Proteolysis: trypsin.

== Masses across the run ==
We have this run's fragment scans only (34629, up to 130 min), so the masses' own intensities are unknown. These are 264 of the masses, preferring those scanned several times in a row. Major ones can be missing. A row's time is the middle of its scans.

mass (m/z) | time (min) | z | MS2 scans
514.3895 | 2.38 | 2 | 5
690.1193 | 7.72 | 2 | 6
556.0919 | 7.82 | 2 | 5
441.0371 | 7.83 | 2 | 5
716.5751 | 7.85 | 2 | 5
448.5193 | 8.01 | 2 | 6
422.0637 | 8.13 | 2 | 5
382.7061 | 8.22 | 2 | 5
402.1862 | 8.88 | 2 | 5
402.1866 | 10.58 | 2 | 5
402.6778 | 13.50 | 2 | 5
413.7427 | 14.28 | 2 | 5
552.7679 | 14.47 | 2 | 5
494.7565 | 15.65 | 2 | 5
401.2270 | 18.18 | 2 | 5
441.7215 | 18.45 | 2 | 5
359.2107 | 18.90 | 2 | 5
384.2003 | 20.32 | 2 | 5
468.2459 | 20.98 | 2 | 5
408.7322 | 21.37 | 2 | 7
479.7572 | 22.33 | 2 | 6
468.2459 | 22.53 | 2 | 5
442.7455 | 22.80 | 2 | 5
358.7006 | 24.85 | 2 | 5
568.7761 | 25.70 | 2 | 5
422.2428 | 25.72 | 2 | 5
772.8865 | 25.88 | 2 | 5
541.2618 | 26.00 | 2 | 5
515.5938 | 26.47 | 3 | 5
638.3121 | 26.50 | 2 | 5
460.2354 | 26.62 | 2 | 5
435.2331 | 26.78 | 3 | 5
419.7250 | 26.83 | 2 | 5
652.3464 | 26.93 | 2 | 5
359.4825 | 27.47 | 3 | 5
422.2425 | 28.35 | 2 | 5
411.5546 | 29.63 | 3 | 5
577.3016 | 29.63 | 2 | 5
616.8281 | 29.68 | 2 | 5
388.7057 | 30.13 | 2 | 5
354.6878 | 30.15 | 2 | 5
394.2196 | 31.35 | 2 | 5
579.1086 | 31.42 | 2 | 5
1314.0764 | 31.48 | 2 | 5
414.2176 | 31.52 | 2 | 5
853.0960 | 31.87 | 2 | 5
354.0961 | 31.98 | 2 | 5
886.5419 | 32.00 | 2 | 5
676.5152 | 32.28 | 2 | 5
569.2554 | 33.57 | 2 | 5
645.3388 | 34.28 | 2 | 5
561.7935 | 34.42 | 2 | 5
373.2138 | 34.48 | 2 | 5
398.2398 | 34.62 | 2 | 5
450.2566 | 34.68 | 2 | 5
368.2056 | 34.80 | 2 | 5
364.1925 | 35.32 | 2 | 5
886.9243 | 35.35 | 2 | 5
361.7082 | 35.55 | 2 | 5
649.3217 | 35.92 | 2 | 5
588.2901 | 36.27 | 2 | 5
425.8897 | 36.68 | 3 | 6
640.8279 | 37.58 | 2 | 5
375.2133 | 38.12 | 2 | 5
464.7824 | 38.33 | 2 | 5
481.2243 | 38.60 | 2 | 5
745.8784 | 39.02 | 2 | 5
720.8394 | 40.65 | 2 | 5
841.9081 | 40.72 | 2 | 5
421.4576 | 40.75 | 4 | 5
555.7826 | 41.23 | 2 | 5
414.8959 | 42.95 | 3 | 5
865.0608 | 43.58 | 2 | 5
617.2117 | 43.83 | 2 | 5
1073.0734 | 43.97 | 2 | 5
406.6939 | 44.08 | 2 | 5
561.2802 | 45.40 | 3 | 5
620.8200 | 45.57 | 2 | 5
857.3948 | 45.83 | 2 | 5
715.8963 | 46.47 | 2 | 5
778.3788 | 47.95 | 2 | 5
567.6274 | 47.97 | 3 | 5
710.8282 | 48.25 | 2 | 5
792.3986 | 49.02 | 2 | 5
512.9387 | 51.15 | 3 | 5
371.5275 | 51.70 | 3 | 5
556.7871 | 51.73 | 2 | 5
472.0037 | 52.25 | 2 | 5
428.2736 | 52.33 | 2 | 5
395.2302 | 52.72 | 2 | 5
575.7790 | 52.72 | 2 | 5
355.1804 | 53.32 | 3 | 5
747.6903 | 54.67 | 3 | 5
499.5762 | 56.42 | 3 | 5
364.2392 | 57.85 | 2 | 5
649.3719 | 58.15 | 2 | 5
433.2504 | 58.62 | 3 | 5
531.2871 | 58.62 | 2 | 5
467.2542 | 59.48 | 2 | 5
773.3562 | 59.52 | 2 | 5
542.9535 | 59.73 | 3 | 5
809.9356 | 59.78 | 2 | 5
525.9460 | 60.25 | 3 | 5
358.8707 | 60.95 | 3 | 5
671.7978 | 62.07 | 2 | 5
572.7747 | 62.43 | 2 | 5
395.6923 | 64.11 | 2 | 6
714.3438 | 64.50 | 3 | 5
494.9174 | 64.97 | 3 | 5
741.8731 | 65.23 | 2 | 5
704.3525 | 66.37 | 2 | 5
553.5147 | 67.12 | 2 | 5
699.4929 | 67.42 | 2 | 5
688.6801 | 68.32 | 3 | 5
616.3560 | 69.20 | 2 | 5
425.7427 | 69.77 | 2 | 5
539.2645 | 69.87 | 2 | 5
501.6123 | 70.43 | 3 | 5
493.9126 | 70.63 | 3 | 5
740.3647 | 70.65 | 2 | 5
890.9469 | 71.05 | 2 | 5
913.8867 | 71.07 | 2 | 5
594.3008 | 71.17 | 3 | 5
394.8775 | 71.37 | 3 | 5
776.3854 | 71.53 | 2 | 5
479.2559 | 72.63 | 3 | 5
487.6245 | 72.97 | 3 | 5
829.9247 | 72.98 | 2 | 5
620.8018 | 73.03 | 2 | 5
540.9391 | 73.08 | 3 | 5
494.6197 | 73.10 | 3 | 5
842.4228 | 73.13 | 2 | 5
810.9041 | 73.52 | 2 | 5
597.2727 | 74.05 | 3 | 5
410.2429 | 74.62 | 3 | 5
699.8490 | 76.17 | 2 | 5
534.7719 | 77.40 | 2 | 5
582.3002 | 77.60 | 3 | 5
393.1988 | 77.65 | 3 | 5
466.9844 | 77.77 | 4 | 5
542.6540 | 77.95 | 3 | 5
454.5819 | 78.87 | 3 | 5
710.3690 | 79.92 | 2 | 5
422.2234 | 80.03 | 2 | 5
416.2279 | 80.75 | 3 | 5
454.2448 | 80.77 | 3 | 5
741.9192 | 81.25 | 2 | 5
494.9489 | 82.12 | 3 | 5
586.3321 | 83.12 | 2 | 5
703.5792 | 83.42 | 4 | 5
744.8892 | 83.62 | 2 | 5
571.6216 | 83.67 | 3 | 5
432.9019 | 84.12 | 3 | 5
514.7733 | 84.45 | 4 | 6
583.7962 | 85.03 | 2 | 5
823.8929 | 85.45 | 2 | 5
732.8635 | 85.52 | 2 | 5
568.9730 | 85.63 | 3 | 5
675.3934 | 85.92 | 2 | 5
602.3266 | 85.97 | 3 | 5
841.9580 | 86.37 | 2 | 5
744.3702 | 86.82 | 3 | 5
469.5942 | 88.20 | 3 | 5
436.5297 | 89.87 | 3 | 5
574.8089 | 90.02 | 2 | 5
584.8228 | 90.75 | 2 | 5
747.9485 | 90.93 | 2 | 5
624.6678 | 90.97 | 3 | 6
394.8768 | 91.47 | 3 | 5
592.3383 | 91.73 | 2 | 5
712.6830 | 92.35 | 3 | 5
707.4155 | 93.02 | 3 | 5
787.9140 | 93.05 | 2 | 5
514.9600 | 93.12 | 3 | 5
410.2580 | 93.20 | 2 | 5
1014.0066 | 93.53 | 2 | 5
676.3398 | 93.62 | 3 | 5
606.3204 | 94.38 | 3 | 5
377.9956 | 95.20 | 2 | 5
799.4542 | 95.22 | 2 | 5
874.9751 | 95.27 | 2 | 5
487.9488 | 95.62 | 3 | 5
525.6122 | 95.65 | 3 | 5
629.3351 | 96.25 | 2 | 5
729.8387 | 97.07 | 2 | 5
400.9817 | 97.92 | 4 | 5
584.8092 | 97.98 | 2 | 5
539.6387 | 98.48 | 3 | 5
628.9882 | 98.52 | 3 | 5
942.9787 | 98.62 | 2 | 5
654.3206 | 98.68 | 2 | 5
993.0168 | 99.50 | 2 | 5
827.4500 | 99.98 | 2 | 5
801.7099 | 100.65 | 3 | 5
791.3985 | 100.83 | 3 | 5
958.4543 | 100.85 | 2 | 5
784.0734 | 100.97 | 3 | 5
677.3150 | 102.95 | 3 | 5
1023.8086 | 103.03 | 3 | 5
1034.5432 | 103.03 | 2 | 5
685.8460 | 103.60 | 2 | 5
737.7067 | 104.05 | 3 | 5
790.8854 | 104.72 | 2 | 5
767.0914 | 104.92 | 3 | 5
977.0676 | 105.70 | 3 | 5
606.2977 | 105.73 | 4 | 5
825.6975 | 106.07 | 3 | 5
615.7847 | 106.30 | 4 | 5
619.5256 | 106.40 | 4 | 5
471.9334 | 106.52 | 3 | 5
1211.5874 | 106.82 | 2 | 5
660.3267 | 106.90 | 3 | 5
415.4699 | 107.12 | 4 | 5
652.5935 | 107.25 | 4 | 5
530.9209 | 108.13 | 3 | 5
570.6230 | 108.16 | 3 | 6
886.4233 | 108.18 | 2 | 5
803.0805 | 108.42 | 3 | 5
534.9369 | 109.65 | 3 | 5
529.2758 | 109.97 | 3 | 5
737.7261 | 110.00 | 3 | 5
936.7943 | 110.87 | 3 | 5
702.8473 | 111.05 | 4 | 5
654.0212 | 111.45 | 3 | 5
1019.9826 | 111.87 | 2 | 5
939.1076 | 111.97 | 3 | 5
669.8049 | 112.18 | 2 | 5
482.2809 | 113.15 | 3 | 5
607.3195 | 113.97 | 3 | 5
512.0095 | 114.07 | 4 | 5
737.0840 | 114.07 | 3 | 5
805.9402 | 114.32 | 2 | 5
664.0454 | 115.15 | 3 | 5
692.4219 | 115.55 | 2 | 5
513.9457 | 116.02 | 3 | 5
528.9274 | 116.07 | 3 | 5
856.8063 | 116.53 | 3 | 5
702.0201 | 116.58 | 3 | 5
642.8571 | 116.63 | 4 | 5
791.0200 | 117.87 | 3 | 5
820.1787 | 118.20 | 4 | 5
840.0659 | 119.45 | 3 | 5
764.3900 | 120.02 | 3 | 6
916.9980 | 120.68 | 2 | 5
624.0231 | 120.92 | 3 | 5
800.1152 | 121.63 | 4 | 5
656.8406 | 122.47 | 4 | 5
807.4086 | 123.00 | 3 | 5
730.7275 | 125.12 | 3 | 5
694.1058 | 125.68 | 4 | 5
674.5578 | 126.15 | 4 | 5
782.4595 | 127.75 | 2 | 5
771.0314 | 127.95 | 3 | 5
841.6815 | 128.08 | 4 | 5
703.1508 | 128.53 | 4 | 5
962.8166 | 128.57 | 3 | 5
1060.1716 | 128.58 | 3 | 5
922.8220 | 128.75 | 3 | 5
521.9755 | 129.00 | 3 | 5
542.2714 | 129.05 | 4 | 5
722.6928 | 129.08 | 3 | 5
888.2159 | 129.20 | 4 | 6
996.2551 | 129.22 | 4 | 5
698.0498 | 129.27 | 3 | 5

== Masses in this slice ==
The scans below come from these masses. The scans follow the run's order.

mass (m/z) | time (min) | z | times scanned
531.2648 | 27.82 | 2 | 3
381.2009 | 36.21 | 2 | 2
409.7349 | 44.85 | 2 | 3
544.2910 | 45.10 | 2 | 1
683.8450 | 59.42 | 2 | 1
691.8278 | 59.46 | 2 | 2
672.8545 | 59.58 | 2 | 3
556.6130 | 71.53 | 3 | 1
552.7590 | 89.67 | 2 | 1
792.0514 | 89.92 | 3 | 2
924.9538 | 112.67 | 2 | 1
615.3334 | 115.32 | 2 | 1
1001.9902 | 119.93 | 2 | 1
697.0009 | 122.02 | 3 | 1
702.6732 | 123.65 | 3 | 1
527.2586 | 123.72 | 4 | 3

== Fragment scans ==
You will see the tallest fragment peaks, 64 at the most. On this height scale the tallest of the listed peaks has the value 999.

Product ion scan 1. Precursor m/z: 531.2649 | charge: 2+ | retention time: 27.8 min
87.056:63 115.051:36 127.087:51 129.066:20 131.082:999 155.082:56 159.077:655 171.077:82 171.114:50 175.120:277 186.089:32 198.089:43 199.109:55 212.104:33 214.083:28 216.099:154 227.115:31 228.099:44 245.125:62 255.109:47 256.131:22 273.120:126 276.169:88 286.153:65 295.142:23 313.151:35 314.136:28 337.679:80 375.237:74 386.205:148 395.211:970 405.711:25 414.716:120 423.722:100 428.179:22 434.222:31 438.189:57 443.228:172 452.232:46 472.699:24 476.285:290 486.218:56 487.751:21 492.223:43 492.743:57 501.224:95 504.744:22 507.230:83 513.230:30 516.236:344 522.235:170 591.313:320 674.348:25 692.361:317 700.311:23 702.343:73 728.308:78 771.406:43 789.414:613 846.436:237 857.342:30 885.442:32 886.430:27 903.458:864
Fragment annotation: 87.056 [int GG-CO] | 115.051 [int GG] | 127.087 [int GP-CO] | 129.066 [int AG] | 131.082 [a2] | 155.082 [int GP] | 159.077 [b2] | 171.114 [int PT-CO] | 175.120 [y1] | 186.089 [int AGG] | 198.089 [b3-H2O] | 199.109 [int PT] | 212.104 [int GGP] | 216.099 [b3] | 245.125 [a4] | 255.109 [b4-H2O] | 256.131 [int GPT] | 273.120 [b4] | 276.169 [y2] | 313.151 [int GGPT] | 314.136 [int PTD] | 337.679 [y6-H2O^2] | 375.237 [y3] | 386.205 [y7-H2O^2] | 395.211 [y7^2] | 414.716 [y8-H2O^2] | 423.722 [y8^2] | 443.228 [y9-H2O^2] | 452.232 [y9^2] | 476.285 [y4] | 487.751 [y10^2] | 591.313 [y5] | 674.348 [y6-H2O] | 692.361 [y6] | 771.406 [y7-H2O] | 789.414 [y7] | 846.436 [y8] | 885.442 [y9-H2O] | 886.430 [y9-NH3] | 903.458 [y9]
Peptide call: SAGGPTDTVTR
Confidence: 0.99

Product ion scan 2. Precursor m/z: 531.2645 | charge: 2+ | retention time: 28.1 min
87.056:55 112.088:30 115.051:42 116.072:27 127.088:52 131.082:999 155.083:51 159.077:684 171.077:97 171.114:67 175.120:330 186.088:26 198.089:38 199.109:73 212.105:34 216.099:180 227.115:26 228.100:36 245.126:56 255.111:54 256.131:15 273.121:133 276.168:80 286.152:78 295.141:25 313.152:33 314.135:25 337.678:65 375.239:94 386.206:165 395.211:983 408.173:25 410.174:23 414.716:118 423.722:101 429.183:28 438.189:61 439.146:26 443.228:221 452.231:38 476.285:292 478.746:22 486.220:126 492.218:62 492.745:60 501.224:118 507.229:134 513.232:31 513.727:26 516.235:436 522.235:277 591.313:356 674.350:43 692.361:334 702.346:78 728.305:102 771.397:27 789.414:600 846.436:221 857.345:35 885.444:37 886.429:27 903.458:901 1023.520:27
The same precursor as scan 1 and at about the same time. The peaks in common include scan 1's y5, y6, y7, y7^2, y8, y8^2, y9 and y9^2.
Fragment annotation: 87.056 [int GG-CO] | 112.088 [immonium R-NH3] | 115.051 [int GG] | 127.088 [int GP-CO] | 131.082 [a2] | 155.083 [int GP] | 159.077 [b2] | 171.114 [int PT-CO] | 175.120 [y1] | 186.088 [int AGG] | 198.089 [b3-H2O] | 199.109 [int PT] | 212.105 [int GGP] | 216.099 [b3] | 245.126 [a4] | 255.111 [b4-H2O] | 256.131 [int GPT] | 273.121 [b4] | 276.168 [y2] | 313.152 [int GGPT] | 314.135 [int PTD] | 337.678 [y6-H2O^2] | 375.239 [y3] | 386.206 [y7-H2O^2] | 395.211 [y7^2] | 414.716 [y8-H2O^2] | 423.722 [y8^2] | 443.228 [y9-H2O^2] | 452.231 [y9^2] | 476.285 [y4] | 478.746 [y10-H2O^2] | 591.313 [y5] | 674.350 [y6-H2O] | 692.361 [y6] | 771.397 [y7-H2O] | 789.414 [y7] | 846.436 [y8] | 885.444 [y9-H2O] | 886.429 [y9-NH3] | 903.458 [y9]
Peptide call: SAGGPTDTVTR
Confidence: 0.99

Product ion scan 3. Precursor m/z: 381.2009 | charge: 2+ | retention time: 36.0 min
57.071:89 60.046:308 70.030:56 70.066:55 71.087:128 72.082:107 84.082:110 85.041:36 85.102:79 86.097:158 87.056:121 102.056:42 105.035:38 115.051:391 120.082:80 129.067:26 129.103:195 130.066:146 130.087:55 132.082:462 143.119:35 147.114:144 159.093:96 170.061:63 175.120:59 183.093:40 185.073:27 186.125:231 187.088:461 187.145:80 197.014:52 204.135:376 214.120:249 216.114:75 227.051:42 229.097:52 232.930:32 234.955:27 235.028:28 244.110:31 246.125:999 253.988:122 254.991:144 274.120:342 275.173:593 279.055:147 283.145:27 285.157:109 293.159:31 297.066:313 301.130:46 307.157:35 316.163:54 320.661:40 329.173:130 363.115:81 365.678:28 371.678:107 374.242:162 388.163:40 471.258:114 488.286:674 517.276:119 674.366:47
Fragment annotation: 60.046 [a1] | 72.082 [immonium V] | 84.082 [immonium K-NH3] | 87.056 [immonium N] | 129.067 [int AG] | 129.103 [y1-H2O] | 130.087 [y1-NH3] | 147.114 [y1] | 159.093 [immonium W] | 186.125 [y2-H2O] | 204.135 [y2] | 214.120 [int NV] | 246.125 [a2] | 274.120 [b2] | 275.173 [y3] | 285.157 [int NVA] | 301.130 [int WN] | 329.173 [y6-NH3^2] | 374.242 [y4] | 388.163 [b3] | 471.258 [y5-NH3] | 488.286 [y5] | 674.366 [y6]
Peptide call: SWNVAGK
Confidence: 0.99

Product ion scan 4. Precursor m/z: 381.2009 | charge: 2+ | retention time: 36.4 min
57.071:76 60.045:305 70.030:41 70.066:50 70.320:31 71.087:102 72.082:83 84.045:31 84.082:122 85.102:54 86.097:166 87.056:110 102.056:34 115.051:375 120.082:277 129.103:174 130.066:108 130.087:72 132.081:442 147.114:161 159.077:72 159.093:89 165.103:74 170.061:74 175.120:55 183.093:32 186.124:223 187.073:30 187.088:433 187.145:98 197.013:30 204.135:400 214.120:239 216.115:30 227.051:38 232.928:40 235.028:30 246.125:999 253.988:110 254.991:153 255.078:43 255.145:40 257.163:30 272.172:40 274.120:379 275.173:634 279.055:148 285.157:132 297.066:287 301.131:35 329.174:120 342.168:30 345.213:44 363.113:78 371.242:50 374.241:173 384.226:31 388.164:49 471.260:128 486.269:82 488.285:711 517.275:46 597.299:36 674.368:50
The same precursor as scan 3 and at about the same time. The peaks in common include scan 3's b2, b3, y1, y2, y3, y4, y5 and y6.
Fragment annotation: 60.045 [a1] | 72.082 [immonium V] | 84.082 [immonium K-NH3] | 87.056 [immonium N] | 129.103 [y1-H2O] | 130.087 [y1-NH3] | 147.114 [y1] | 159.093 [immonium W] | 186.124 [y2-H2O] | 204.135 [y2] | 214.120 [int NV] | 246.125 [a2] | 257.163 [y3-H2O] | 274.120 [b2] | 275.173 [y3] | 285.157 [int NVA] | 301.131 [int WN] | 329.174 [y6-NH3^2] | 374.241 [y4] | 388.164 [b3] | 471.260 [y5-NH3] | 488.285 [y5] | 674.368 [y6]
Peptide call: SWNVAGK
Confidence: 0.99

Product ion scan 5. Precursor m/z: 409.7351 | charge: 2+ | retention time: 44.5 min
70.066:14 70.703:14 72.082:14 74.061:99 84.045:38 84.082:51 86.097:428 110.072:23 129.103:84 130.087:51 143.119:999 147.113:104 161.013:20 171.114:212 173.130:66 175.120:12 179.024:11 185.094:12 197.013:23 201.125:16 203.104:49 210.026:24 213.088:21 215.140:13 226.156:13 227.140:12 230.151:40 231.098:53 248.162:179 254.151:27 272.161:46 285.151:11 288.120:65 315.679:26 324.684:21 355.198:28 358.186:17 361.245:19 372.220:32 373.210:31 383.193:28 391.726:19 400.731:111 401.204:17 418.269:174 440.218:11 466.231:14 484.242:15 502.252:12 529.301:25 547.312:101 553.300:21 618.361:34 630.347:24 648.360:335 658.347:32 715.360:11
Fragment annotation: 74.061 [immonium T] | 84.045 [immonium E-H2O] | 84.082 [immonium K-NH3] | 86.097 [immonium L/I] | 129.103 [y1-H2O] | 130.087 [y1-NH3] | 143.119 [a2] | 147.113 [y1] | 171.114 [b2] | 201.125 [y4-NH3^2] | 203.104 [int TE-CO] | 213.088 [int TE-H2O] | 215.140 [int LT] | 230.151 [y2-H2O] | 231.098 [int TE] | 248.162 [y2] | 254.151 [b3-H2O] | 272.161 [b3] | 288.120 [int TEG] | 315.679 [y6-H2O^2] | 324.684 [y6^2] | 361.245 [y3] | 372.220 [y7-H2O^2] | 373.210 [a4] | 383.193 [b4-H2O] | 400.731 [parent-H2O^2] | 401.204 [b4] | 418.269 [y4] | 440.218 [b5-H2O] | 529.301 [y5-H2O] | 547.312 [y5] | 553.300 [b6-H2O] | 630.347 [y6-H2O] | 648.360 [y6]
Peptide call: GLTEGLTK
Confidence: 0.99

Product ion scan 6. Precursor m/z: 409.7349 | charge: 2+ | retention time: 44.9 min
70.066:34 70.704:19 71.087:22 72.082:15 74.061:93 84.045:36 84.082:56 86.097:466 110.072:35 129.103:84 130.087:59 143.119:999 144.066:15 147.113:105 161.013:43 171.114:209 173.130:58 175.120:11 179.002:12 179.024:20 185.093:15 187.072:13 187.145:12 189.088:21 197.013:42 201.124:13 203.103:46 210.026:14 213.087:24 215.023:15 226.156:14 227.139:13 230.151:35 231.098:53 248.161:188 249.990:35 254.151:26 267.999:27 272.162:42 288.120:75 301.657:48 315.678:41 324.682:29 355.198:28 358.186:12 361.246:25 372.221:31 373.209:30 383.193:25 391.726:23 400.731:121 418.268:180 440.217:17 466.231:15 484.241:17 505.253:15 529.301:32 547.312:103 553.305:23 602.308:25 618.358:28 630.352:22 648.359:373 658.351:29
Same precursor as scan 5 and at about the same time. Recurring here: that scan's b3, y1, y2, y3, y4, y5, y6 and y6^2.
Fragment annotation: 74.061 [immonium T] | 84.045 [immonium E-H2O] | 84.082 [immonium K-NH3] | 86.097 [immonium L/I] | 129.103 [y1-H2O] | 130.087 [y1-NH3] | 143.119 [a2] | 147.113 [y1] | 171.114 [b2] | 187.072 [int EG] | 201.124 [y4-NH3^2] | 203.103 [int TE-CO] | 213.087 [int TE-H2O] | 230.151 [y2-H2O] | 231.098 [int TE] | 248.161 [y2] | 254.151 [b3-H2O] | 272.162 [b3] | 288.120 [int TEG] | 315.678 [y6-H2O^2] | 324.682 [y6^2] | 361.246 [y3] | 372.221 [y7-H2O^2] | 383.193 [b4-H2O] | 400.731 [parent-H2O^2] | 418.268 [y4] | 440.217 [b5-H2O] | 529.301 [y5-H2O] | 547.312 [y5] | 553.305 [b6-H2O] | 630.352 [y6-H2O] | 648.359 [y6]
Peptide call: GLTEGLTK
Confidence: 0.99

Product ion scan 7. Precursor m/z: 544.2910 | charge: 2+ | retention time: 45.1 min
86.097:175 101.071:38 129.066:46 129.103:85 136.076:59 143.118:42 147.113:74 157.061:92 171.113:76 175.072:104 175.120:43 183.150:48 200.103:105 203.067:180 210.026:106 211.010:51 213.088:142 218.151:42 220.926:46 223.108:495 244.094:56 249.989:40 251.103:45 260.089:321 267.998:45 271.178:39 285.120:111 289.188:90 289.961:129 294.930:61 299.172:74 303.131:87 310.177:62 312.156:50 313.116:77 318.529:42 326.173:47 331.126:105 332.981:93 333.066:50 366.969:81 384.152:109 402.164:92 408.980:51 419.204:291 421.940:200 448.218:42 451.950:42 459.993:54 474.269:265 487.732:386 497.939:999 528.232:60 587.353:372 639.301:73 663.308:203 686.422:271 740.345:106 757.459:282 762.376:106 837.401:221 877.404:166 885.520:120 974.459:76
Fragment annotation: 86.097 [immonium L/I] | 101.071 [immonium Q] | 129.103 [y1-H2O] | 147.113 [y1] | 175.072 [a2] | 200.103 [int GAA] | 203.067 [b2] | 218.151 [y2] | 244.094 [int DGA] | 260.089 [b3] | 271.178 [y3-H2O] | 289.188 [y3] | 299.172 [int LGQ] | 303.131 [a4] | 313.116 [b4-H2O] | 331.126 [b4] | 384.152 [b5-H2O] | 402.164 [b5] | 474.269 [y5] | 587.353 [y6] | 686.422 [y7] | 757.459 [y8] | 885.520 [y10]
Peptide call: SDGAAVLGQAAK
Confidence: 0.99

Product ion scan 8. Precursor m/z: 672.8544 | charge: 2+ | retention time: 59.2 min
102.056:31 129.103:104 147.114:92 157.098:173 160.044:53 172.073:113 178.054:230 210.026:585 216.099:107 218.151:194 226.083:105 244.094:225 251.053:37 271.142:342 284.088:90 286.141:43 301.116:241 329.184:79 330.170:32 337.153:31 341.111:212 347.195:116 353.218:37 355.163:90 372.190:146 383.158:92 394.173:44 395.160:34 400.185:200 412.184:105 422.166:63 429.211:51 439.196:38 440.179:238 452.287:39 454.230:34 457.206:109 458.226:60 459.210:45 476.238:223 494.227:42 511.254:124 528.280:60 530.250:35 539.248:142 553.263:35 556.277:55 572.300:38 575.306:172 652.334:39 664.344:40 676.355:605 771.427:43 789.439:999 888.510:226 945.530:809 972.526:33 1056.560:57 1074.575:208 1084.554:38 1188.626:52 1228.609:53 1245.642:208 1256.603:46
Fragment annotation: 102.056 [immonium E] | 129.103 [a2] | 147.114 [y1] | 157.098 [b2] | 172.073 [int GN] | 216.099 [int NE-CO] | 218.151 [y2] | 226.083 [int NE-H2O] | 244.094 [int NE] | 271.142 [b3] | 286.141 [int EGV] | 301.116 [int GNE] | 329.184 [y3-H2O] | 330.170 [y3-NH3] | 347.195 [y3] | 372.190 [a4] | 383.158 [b4-NH3] | 400.185 [b4] | 429.211 [a5] | 439.196 [b5-H2O] | 440.179 [b5-NH3] | 457.206 [b5] | 458.226 [y4-H2O] | 459.210 [y4-NH3] | 476.238 [y4] | 528.280 [a6] | 539.248 [b6-NH3] | 556.277 [b6] | 575.306 [y5] | 652.334 [b7-NH3] | 664.344 [parent-NH3^2] | 676.355 [y6] | 771.427 [y7-H2O] | 789.439 [y7] | 888.510 [y8] | 945.530 [y9] | 1056.560 [y10-H2O] | 1074.575 [y10] | 1188.626 [y11] | 1228.609 [y12-NH3] | 1245.642 [y12]
Peptide call: VGNEGVITVEEAK
Confidence: 0.99

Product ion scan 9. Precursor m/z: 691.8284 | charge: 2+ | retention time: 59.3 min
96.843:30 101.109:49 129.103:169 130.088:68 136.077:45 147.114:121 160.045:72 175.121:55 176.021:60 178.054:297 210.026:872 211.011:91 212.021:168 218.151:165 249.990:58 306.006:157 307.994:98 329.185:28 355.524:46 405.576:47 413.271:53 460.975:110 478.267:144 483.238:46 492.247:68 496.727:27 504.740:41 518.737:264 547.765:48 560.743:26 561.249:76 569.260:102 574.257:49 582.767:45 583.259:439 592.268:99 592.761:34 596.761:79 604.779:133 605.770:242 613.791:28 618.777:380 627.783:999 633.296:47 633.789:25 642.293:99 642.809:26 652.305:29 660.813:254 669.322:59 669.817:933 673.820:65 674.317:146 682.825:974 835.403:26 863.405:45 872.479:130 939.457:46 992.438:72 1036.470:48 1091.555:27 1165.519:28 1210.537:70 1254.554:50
Fragment annotation: 101.109 [immonium K] | 129.103 [a2] | 130.088 [y1-NH3] | 147.114 [y1] | 218.151 [y2] | 329.185 [y3-H2O] | 483.238 [y9-H2O^2] | 492.247 [y9^2] | 547.765 [y10-H2O^2] | 604.779 [y11-H2O^2] | 613.791 [y11^2] | 633.296 [y12-H2O^2] | 633.789 [y12-NH3^2] | 682.825 [parent-H2O^2] | 1036.470 [b10] | 1165.519 [b11]
Peptide call: VGNEGVITVEEAK with a potassium ion in place of a proton (+37.956 Da) (unlocalised)
Confidence: 0.35

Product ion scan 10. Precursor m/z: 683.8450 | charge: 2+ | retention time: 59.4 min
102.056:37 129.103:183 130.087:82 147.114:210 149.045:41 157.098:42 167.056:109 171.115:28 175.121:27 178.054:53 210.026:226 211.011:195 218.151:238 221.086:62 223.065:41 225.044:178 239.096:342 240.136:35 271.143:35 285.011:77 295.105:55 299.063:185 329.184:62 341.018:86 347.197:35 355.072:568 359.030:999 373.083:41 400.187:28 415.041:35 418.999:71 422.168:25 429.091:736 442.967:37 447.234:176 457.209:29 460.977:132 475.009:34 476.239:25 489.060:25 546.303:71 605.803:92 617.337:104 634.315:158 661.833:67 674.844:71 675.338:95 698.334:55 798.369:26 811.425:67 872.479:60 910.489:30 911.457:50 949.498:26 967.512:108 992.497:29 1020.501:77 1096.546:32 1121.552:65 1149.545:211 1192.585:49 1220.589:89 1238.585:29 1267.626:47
Relative to scan 8, the neutral mass is about 21.98 Da heavier. Recurring here: scan 8's b2, b3, b4, b5, y1, y2 and y3. Shifted by that mass: that scan's y6 to 698.334, y7 to 811.425, y8 to 910.489, y9 to 967.512, y10 to 1096.546.
Fragment annotation: 102.056 [immonium E] | 129.103 [a2] | 130.087 [y1-NH3] | 147.114 [y1] | 157.098 [b2] | 218.151 [y2] | 271.143 [b3] | 329.184 [y3-H2O] | 347.197 [y3] | 400.187 [b4] | 447.234 [y8-NH3^2] | 457.209 [b5] | 605.803 [y11^2] | 634.315 [y12^2] | 674.844 [parent-H2O^2] | 675.338 [parent-NH3^2] | 698.334 [y6] | 811.425 [y7] | 910.489 [y8] | 949.498 [y9-H2O] | 967.512 [y9] | 1020.501 [b10] | 1096.546 [y10] | 1121.552 [a11] | 1149.545 [b11] | 1192.585 [y11-H2O] | 1220.589 [b12] | 1267.626 [y12]
Peptide call: VGNEGVITVEEAK + a sodium ion in place of a proton (+21.982 Da) (site open)
Confidence: 0.90

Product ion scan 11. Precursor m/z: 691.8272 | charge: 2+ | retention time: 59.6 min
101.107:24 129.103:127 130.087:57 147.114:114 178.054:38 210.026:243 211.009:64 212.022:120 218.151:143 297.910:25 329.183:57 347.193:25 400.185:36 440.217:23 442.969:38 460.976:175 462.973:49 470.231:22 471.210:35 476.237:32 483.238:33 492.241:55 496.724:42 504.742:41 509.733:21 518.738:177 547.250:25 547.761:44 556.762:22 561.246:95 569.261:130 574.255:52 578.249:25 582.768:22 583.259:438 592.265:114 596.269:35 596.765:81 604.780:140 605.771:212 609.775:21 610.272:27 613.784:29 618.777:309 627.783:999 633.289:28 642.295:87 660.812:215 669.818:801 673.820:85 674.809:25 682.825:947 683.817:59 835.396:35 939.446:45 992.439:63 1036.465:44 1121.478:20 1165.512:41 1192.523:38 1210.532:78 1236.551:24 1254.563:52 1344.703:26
Fragment annotation: no ion series assigned
Peptide call: none found

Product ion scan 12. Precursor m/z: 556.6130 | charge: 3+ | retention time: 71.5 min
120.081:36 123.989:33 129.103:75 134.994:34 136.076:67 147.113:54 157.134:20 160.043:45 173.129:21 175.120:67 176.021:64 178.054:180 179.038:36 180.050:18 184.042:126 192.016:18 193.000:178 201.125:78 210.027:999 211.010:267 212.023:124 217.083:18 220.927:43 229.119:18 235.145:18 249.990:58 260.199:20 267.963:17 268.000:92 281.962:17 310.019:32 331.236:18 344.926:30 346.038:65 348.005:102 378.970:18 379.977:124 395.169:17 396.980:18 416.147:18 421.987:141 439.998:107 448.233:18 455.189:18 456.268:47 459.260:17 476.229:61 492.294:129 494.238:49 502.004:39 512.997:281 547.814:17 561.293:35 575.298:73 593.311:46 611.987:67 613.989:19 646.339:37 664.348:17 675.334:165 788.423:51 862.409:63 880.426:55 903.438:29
Fragment annotation: 129.103 [y1-H2O] | 147.113 [y1] | 260.199 [y2] | 331.236 [y3] | 395.169 [b4] | 476.229 [b5-H2O] | 494.238 [b5] | 561.293 [y5] | 575.298 [b6-H2O] | 593.311 [b6] | 646.339 [b7-H2O] | 664.348 [b7] | 675.334 [y6] | 788.423 [y7] | 862.409 [b9-H2O] | 880.426 [b9] | 903.438 [y8]
Peptide call: EGAHVVATDINDDALK
Confidence: 0.99

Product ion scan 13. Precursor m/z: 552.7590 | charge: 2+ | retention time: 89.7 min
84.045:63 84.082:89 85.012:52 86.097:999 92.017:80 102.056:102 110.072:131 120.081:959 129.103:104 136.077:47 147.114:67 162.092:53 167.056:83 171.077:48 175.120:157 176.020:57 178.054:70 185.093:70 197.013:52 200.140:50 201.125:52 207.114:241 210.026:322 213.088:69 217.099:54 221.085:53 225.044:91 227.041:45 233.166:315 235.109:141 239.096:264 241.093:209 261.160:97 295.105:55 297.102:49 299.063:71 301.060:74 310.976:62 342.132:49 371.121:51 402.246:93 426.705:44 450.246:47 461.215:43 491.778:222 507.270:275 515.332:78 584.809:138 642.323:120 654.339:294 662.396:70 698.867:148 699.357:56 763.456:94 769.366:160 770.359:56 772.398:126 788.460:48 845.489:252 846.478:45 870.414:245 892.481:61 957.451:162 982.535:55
Fragment annotation: 120.081 [immonium F] | 175.120 [y1] | 207.114 [a2] | 217.099 [b2-H2O] | 235.109 [b2] | 426.705 [y8-H2O^2] | 450.246 [y4] | 507.270 [y5] | 654.339 [y6] | 769.366 [y7] | 870.414 [y8] | 957.451 [y9]
Peptide call: FSTDFGGFAR
Confidence: 0.99

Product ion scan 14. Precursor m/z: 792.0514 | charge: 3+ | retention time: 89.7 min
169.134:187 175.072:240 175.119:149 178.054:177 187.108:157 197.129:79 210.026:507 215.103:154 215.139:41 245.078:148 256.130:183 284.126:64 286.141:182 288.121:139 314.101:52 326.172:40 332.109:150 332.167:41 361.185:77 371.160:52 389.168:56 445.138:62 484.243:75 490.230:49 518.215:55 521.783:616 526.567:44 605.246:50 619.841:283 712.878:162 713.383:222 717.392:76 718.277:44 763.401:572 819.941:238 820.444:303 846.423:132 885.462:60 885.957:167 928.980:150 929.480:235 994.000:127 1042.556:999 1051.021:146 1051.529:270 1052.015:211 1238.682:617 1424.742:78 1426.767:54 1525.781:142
Fragment annotation: 169.134 [int PV-CO] | 175.072 [b2] | 175.119 [y1] | 187.108 [int SV] | 197.129 [int PV] | 215.103 [int VD] | 215.139 [int IT] | 245.078 [int DE] | 256.130 [b3-H2O] | 284.126 [int GEP] | 286.141 [int VEG] | 288.121 [int TGE] | 314.101 [int DES-H2O] | 326.172 [int EPV] | 332.109 [int DES] | 332.167 [int SMI] | 361.185 [y3] | 371.160 [b4-H2O] | 389.168 [b4] | 490.230 [y4] | 518.215 [b5] | 521.783 [y9^2] | 605.246 [b6] | 619.841 [y11^2] | 712.878 [y13^2] | 713.383 [y13^2 isotope] | 717.392 [y6] | 718.277 [b7-H2O] | 763.401 [y14^2] | 819.941 [y15^2] | 820.444 [y15^2 isotope] | 885.462 [y16^2] | 928.980 [y17^2] | 929.480 [y17^2 isotope] | 1042.556 [y9] | 1051.021 [y19^2] | 1051.529 [y19^2 isotope] | 1238.682 [y11] | 1424.742 [y13] | 1525.781 [y14]
Peptide call: SSVDESMITGEPVPVEKVEGER
Confidence: 0.99

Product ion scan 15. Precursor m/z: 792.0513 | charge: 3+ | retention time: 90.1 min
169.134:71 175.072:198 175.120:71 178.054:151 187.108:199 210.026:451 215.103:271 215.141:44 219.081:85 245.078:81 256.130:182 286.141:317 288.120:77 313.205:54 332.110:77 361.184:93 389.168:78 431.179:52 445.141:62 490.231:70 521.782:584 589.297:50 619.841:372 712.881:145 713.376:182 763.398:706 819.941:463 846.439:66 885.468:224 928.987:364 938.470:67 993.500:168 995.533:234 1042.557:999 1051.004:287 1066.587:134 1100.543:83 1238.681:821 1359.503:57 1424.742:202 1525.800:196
Same precursor as scan 14 and at about the same time. The peaks in common include that scan's y13, y13^2, y14, y14^2, y15^2, y16^2, y17^2 and y19^2.
Fragment annotation: 175.072 [b2] | 175.120 [y1] | 187.108 [int SV] | 215.103 [int VD] | 215.141 [int IT] | 219.081 [int SM] | 245.078 [int DE] | 256.130 [b3-H2O] | 286.141 [int VEG] | 288.120 [int TGE] | 332.110 [int DES] | 361.184 [y3] | 389.168 [b4] | 431.179 [int SVDE] | 490.231 [y4] | 521.782 [y9^2] | 589.297 [y5] | 619.841 [y11^2] | 712.881 [y13^2] | 713.376 [y13^2 isotope] | 763.398 [y14^2] | 819.941 [y15^2] | 846.439 [y7] | 885.468 [y16^2] | 928.987 [y17^2] | 993.500 [y18^2] | 1042.557 [y9] | 1051.004 [y19^2] | 1100.543 [y20^2] | 1238.681 [y11] | 1424.742 [y13] | 1525.800 [y14]
Peptide call: SSVDESMITGEPVPVEKVEGER
Confidence: 0.99

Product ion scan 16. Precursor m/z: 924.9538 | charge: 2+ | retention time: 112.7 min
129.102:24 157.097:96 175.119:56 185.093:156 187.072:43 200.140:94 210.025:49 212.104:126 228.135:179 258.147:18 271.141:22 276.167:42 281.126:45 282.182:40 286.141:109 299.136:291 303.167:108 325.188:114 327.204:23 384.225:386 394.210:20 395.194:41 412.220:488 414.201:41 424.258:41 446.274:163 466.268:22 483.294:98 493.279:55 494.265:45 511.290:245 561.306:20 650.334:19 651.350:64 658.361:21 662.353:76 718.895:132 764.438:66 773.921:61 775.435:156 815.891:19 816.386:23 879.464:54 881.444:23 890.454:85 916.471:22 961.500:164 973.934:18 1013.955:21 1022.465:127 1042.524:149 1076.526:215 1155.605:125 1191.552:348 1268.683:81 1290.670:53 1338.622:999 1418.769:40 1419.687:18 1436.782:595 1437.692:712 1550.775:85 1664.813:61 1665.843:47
Fragment annotation: 157.097 [a2] | 175.119 [y1] | 185.093 [b2] | 187.072 [int DA] | 200.140 [int NI-CO] | 212.104 [int PN] | 228.135 [int NI] | 271.141 [a3] | 276.167 [y2] | 281.126 [b3-H2O] | 286.141 [int DAV] | 299.136 [b3] | 325.188 [int PNI] | 327.204 [int NIV] | 384.225 [a4] | 394.210 [b4-H2O] | 395.194 [b4-NH3] | 412.220 [b4] | 424.258 [int PNIV] | 446.274 [y4] | 483.294 [a5] | 493.279 [b5-H2O] | 494.265 [b5-NH3] | 511.290 [b5] | 561.306 [y5] | 658.361 [b6] | 662.353 [y6] | 775.435 [y7] | 881.444 [y16^2] | 890.454 [y8] | 961.500 [y9] | 1076.526 [y10] | 1191.552 [y11] | 1338.622 [y12] | 1419.687 [y13-H2O] | 1437.692 [y13] | 1550.775 [y14] | 1664.813 [y15]
Peptide call: SPNIVFDDADLTDAVTR
Confidence: 0.99

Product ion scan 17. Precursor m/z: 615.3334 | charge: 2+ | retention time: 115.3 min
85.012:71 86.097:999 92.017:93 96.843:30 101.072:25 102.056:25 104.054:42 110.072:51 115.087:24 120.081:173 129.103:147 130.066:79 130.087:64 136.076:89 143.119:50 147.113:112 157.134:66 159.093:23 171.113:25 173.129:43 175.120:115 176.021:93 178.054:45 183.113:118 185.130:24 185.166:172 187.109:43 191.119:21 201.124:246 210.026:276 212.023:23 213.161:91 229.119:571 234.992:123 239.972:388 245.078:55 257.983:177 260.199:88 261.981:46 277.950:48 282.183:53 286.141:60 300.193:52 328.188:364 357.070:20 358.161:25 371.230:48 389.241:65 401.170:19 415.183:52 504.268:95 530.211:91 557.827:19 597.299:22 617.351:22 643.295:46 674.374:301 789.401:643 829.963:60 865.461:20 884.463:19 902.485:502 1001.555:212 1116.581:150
Fragment annotation: 86.097 [immonium L/I] | 102.056 [immonium E] | 129.103 [y1-H2O] | 130.087 [y1-NH3] | 143.119 [int GL-CO] | 147.113 [y1] | 171.113 [int GL] | 185.166 [int VL-CO] | 201.124 [a2] | 213.161 [int VL] | 229.119 [b2] | 245.078 [int DE] | 260.199 [y2] | 286.141 [int LDG] | 300.193 [a3] | 328.188 [b3] | 358.161 [int LDE] | 371.230 [y3-H2O] | 389.241 [y3] | 401.170 [int DGLD] | 415.183 [int GLDE] | 504.268 [y4] | 617.351 [y5] | 674.374 [y6] | 789.401 [y7] | 902.485 [y8] | 1001.555 [y9] | 1116.581 [y10]
Peptide call: LDVLDGLDEIK
Confidence: 0.95

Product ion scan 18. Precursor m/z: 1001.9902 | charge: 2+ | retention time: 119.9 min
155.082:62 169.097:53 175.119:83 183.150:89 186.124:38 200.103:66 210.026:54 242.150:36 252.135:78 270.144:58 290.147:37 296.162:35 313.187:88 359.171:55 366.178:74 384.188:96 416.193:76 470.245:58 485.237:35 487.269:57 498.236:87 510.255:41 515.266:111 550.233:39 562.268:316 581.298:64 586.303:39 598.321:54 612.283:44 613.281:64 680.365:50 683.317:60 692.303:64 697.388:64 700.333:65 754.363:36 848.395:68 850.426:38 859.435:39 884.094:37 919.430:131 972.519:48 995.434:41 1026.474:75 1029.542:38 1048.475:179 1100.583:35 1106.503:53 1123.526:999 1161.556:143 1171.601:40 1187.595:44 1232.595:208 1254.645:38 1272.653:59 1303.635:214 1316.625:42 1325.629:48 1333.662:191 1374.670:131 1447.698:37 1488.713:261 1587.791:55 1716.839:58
Fragment annotation: 155.082 [b2] | 175.119 [y1] | 242.150 [int VAA] | 290.147 [y2] | 359.171 [int PFN] | 416.193 [b4] | 487.269 [a5] | 498.236 [b5-NH3] | 515.266 [b5] | 550.233 [y4] | 612.283 [b6-NH3] | 683.317 [b7-NH3] | 692.303 [y6] | 848.395 [y8] | 919.430 [y9] | 1048.475 [y10] | 1161.556 [y11] | 1232.595 [y12] | 1303.635 [y13] | 1374.670 [y14] | 1488.713 [y15] | 1587.791 [y16]
Peptide call: GPFNVNAAAIEAGVAAMEDR
Confidence: 0.99

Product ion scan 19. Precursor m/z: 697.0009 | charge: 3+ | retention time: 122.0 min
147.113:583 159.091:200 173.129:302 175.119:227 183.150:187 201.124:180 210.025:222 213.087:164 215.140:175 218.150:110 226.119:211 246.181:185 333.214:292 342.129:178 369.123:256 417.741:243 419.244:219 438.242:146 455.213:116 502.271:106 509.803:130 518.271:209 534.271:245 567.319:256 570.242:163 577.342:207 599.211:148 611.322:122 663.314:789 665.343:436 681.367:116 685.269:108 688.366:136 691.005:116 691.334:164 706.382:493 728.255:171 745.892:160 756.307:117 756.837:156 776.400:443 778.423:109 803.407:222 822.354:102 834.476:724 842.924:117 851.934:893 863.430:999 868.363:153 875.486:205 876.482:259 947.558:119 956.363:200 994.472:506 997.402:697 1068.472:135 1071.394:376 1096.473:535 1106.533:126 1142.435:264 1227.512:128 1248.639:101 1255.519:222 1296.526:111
Fragment annotation: 147.113 [y1] | 173.129 [int IS-CO] | 201.124 [int IS] | 213.087 [int PD] | 215.140 [y4-NH3^2] | 246.181 [y2] | 333.214 [y3] | 342.129 [int PDE] | 369.123 [b3-H2O] | 417.741 [y7^2] | 455.213 [int PDEL] | 502.271 [int IKEM] | 509.803 [y9^2] | 567.319 [y10^2] | 570.242 [int PDELD] | 577.342 [y5] | 599.211 [b5] | 681.367 [y12^2] | 685.269 [int PDELDD] | 688.366 [y6-H2O] | 691.005 [parent-H2O^3] | 691.334 [parent-NH3^3] | 706.382 [y6] | 728.255 [b6] | 745.892 [y13^2] | 756.837 [b13^2] | 803.407 [y14^2] | 822.354 [b14^2] | 834.476 [y7] | 842.924 [y15-H2O^2] | 851.934 [y15^2] | 947.558 [y8] | 956.363 [b8] | 1071.394 [b9] | 1142.435 [b10] | 1248.639 [y11] | 1255.519 [b11]
Peptide call: C(+39.99)DKPDELDDAIKEMISVK
Confidence: 0.70

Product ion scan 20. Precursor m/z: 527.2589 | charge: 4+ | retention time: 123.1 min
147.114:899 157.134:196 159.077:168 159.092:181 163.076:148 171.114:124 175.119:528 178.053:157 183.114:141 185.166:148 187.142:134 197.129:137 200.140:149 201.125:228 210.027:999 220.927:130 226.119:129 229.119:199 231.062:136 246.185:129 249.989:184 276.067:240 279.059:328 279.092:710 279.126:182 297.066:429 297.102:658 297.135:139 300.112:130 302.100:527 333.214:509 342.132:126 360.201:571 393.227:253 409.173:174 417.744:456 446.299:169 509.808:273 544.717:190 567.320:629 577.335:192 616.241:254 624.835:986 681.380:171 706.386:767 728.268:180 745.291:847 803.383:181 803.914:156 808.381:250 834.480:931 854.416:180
Fragment annotation: 147.114 [y1] | 183.114 [int IS-H2O] | 201.125 [int IS] | 229.119 [int LD] | 231.062 [int DD] | 246.185 [y2] | 276.067 [b2] | 300.112 [b5-NH3^2] | 302.100 [int DDA] | 333.214 [y3] | 342.132 [int PDE] | 417.744 [y7^2] | 446.299 [y4] | 509.808 [y9^2] | 544.717 [b9^2] | 567.320 [y10^2] | 577.335 [y5] | 616.241 [b5] | 624.835 [y11^2] | 681.380 [y12^2] | 706.386 [y6] | 728.268 [b6-NH3] | 745.291 [b6] | 834.480 [y7]
Peptide call: C(+57.02)DKPDELDDAIKEMISVK
Confidence: 0.99

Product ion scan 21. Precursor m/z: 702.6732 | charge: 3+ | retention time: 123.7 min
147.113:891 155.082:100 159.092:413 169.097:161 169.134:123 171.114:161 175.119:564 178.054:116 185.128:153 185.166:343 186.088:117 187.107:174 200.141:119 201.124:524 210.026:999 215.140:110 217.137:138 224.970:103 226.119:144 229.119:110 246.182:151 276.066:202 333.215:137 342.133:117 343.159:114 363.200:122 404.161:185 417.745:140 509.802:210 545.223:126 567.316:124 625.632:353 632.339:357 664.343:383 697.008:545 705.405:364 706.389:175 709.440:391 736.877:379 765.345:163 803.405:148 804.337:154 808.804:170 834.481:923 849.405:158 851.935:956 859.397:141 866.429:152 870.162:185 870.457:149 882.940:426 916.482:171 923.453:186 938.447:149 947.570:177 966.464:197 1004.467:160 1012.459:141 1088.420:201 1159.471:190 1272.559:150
The same neutral mass as scan 20, at another charge. The peaks in common include that scan's y1, y2, y3, y6, y7, y7^2, y9^2 and y10^2.
Fragment annotation: 147.113 [y1] | 215.140 [y4-NH3^2] | 246.182 [y2] | 276.066 [b2] | 333.215 [y3] | 342.133 [int PDE] | 404.161 [b3] | 417.745 [y7^2] | 509.802 [y9^2] | 567.316 [y10^2] | 697.008 [parent-NH3^3] | 706.389 [y6] | 736.877 [y13-H2O^2] | 765.345 [b13^2] | 803.405 [y14^2] | 834.481 [y7] | 851.935 [y15^2] | 947.570 [y8] | 1088.420 [b9] | 1159.471 [b10] | 1272.559 [b11]
Peptide call: C(+57.02)DKPDELDDAIKEMISVK
Confidence: 0.99

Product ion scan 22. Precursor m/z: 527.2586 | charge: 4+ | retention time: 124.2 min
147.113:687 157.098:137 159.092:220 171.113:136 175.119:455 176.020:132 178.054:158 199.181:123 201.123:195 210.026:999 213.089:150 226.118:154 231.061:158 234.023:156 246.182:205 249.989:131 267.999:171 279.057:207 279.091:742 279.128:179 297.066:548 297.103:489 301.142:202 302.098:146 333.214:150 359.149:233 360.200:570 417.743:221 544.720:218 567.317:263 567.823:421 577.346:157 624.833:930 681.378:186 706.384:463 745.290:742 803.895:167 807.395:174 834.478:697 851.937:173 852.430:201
The same precursor as scan 20. The peaks in common include that scan's y3, y5, y6, y7, y7^2, y10^2, y11^2 and y12^2.
Fragment annotation: 147.113 [y1] | 246.182 [y2] | 302.098 [int DDA] | 333.214 [y3] | 417.743 [y7^2] | 544.720 [b9^2] | 567.317 [y10^2] | 577.346 [y5] | 624.833 [y11^2] | 681.378 [y12^2] | 706.384 [y6] | 745.290 [b6] | 834.478 [y7] | 851.937 [y15^2]
Peptide call: C(+57.02)DKPDELDDAIKEMISVK
Confidence: 0.99

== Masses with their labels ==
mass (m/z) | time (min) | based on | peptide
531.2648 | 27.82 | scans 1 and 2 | SAGGPTDTVTR
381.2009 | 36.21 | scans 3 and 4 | SWNVAGK
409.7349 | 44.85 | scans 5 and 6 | GLTEGLTK
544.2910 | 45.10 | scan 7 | SDGAAVLGQAAK
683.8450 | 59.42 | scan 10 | VGNEGVITVEEAK with a sodium ion in place of a proton (+21.982 Da) (unlocalised)
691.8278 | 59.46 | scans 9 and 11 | VGNEGVITVEEAK plus a potassium ion in place of a proton (+37.956 Da), site not determined (only a guess)
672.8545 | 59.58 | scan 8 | VGNEGVITVEEAK
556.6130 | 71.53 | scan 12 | EGAHVVATDINDDALK
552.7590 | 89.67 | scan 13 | FSTDFGGFAR
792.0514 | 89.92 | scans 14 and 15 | SSVDESMITGEPVPVEKVEGER
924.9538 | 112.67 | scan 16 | SPNIVFDDADLTDAVTR
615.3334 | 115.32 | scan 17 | LDVLDGLDEIK
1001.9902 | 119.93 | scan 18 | GPFNVNAAAIEAGVAAMEDR
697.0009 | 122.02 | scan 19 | C(+39.99)DKPDELDDAIKEMISVK (uncertain)
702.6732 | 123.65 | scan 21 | C(+57.02)DKPDELDDAIKEMISVK
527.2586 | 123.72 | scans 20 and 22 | C(+57.02)DKPDELDDAIKEMISVK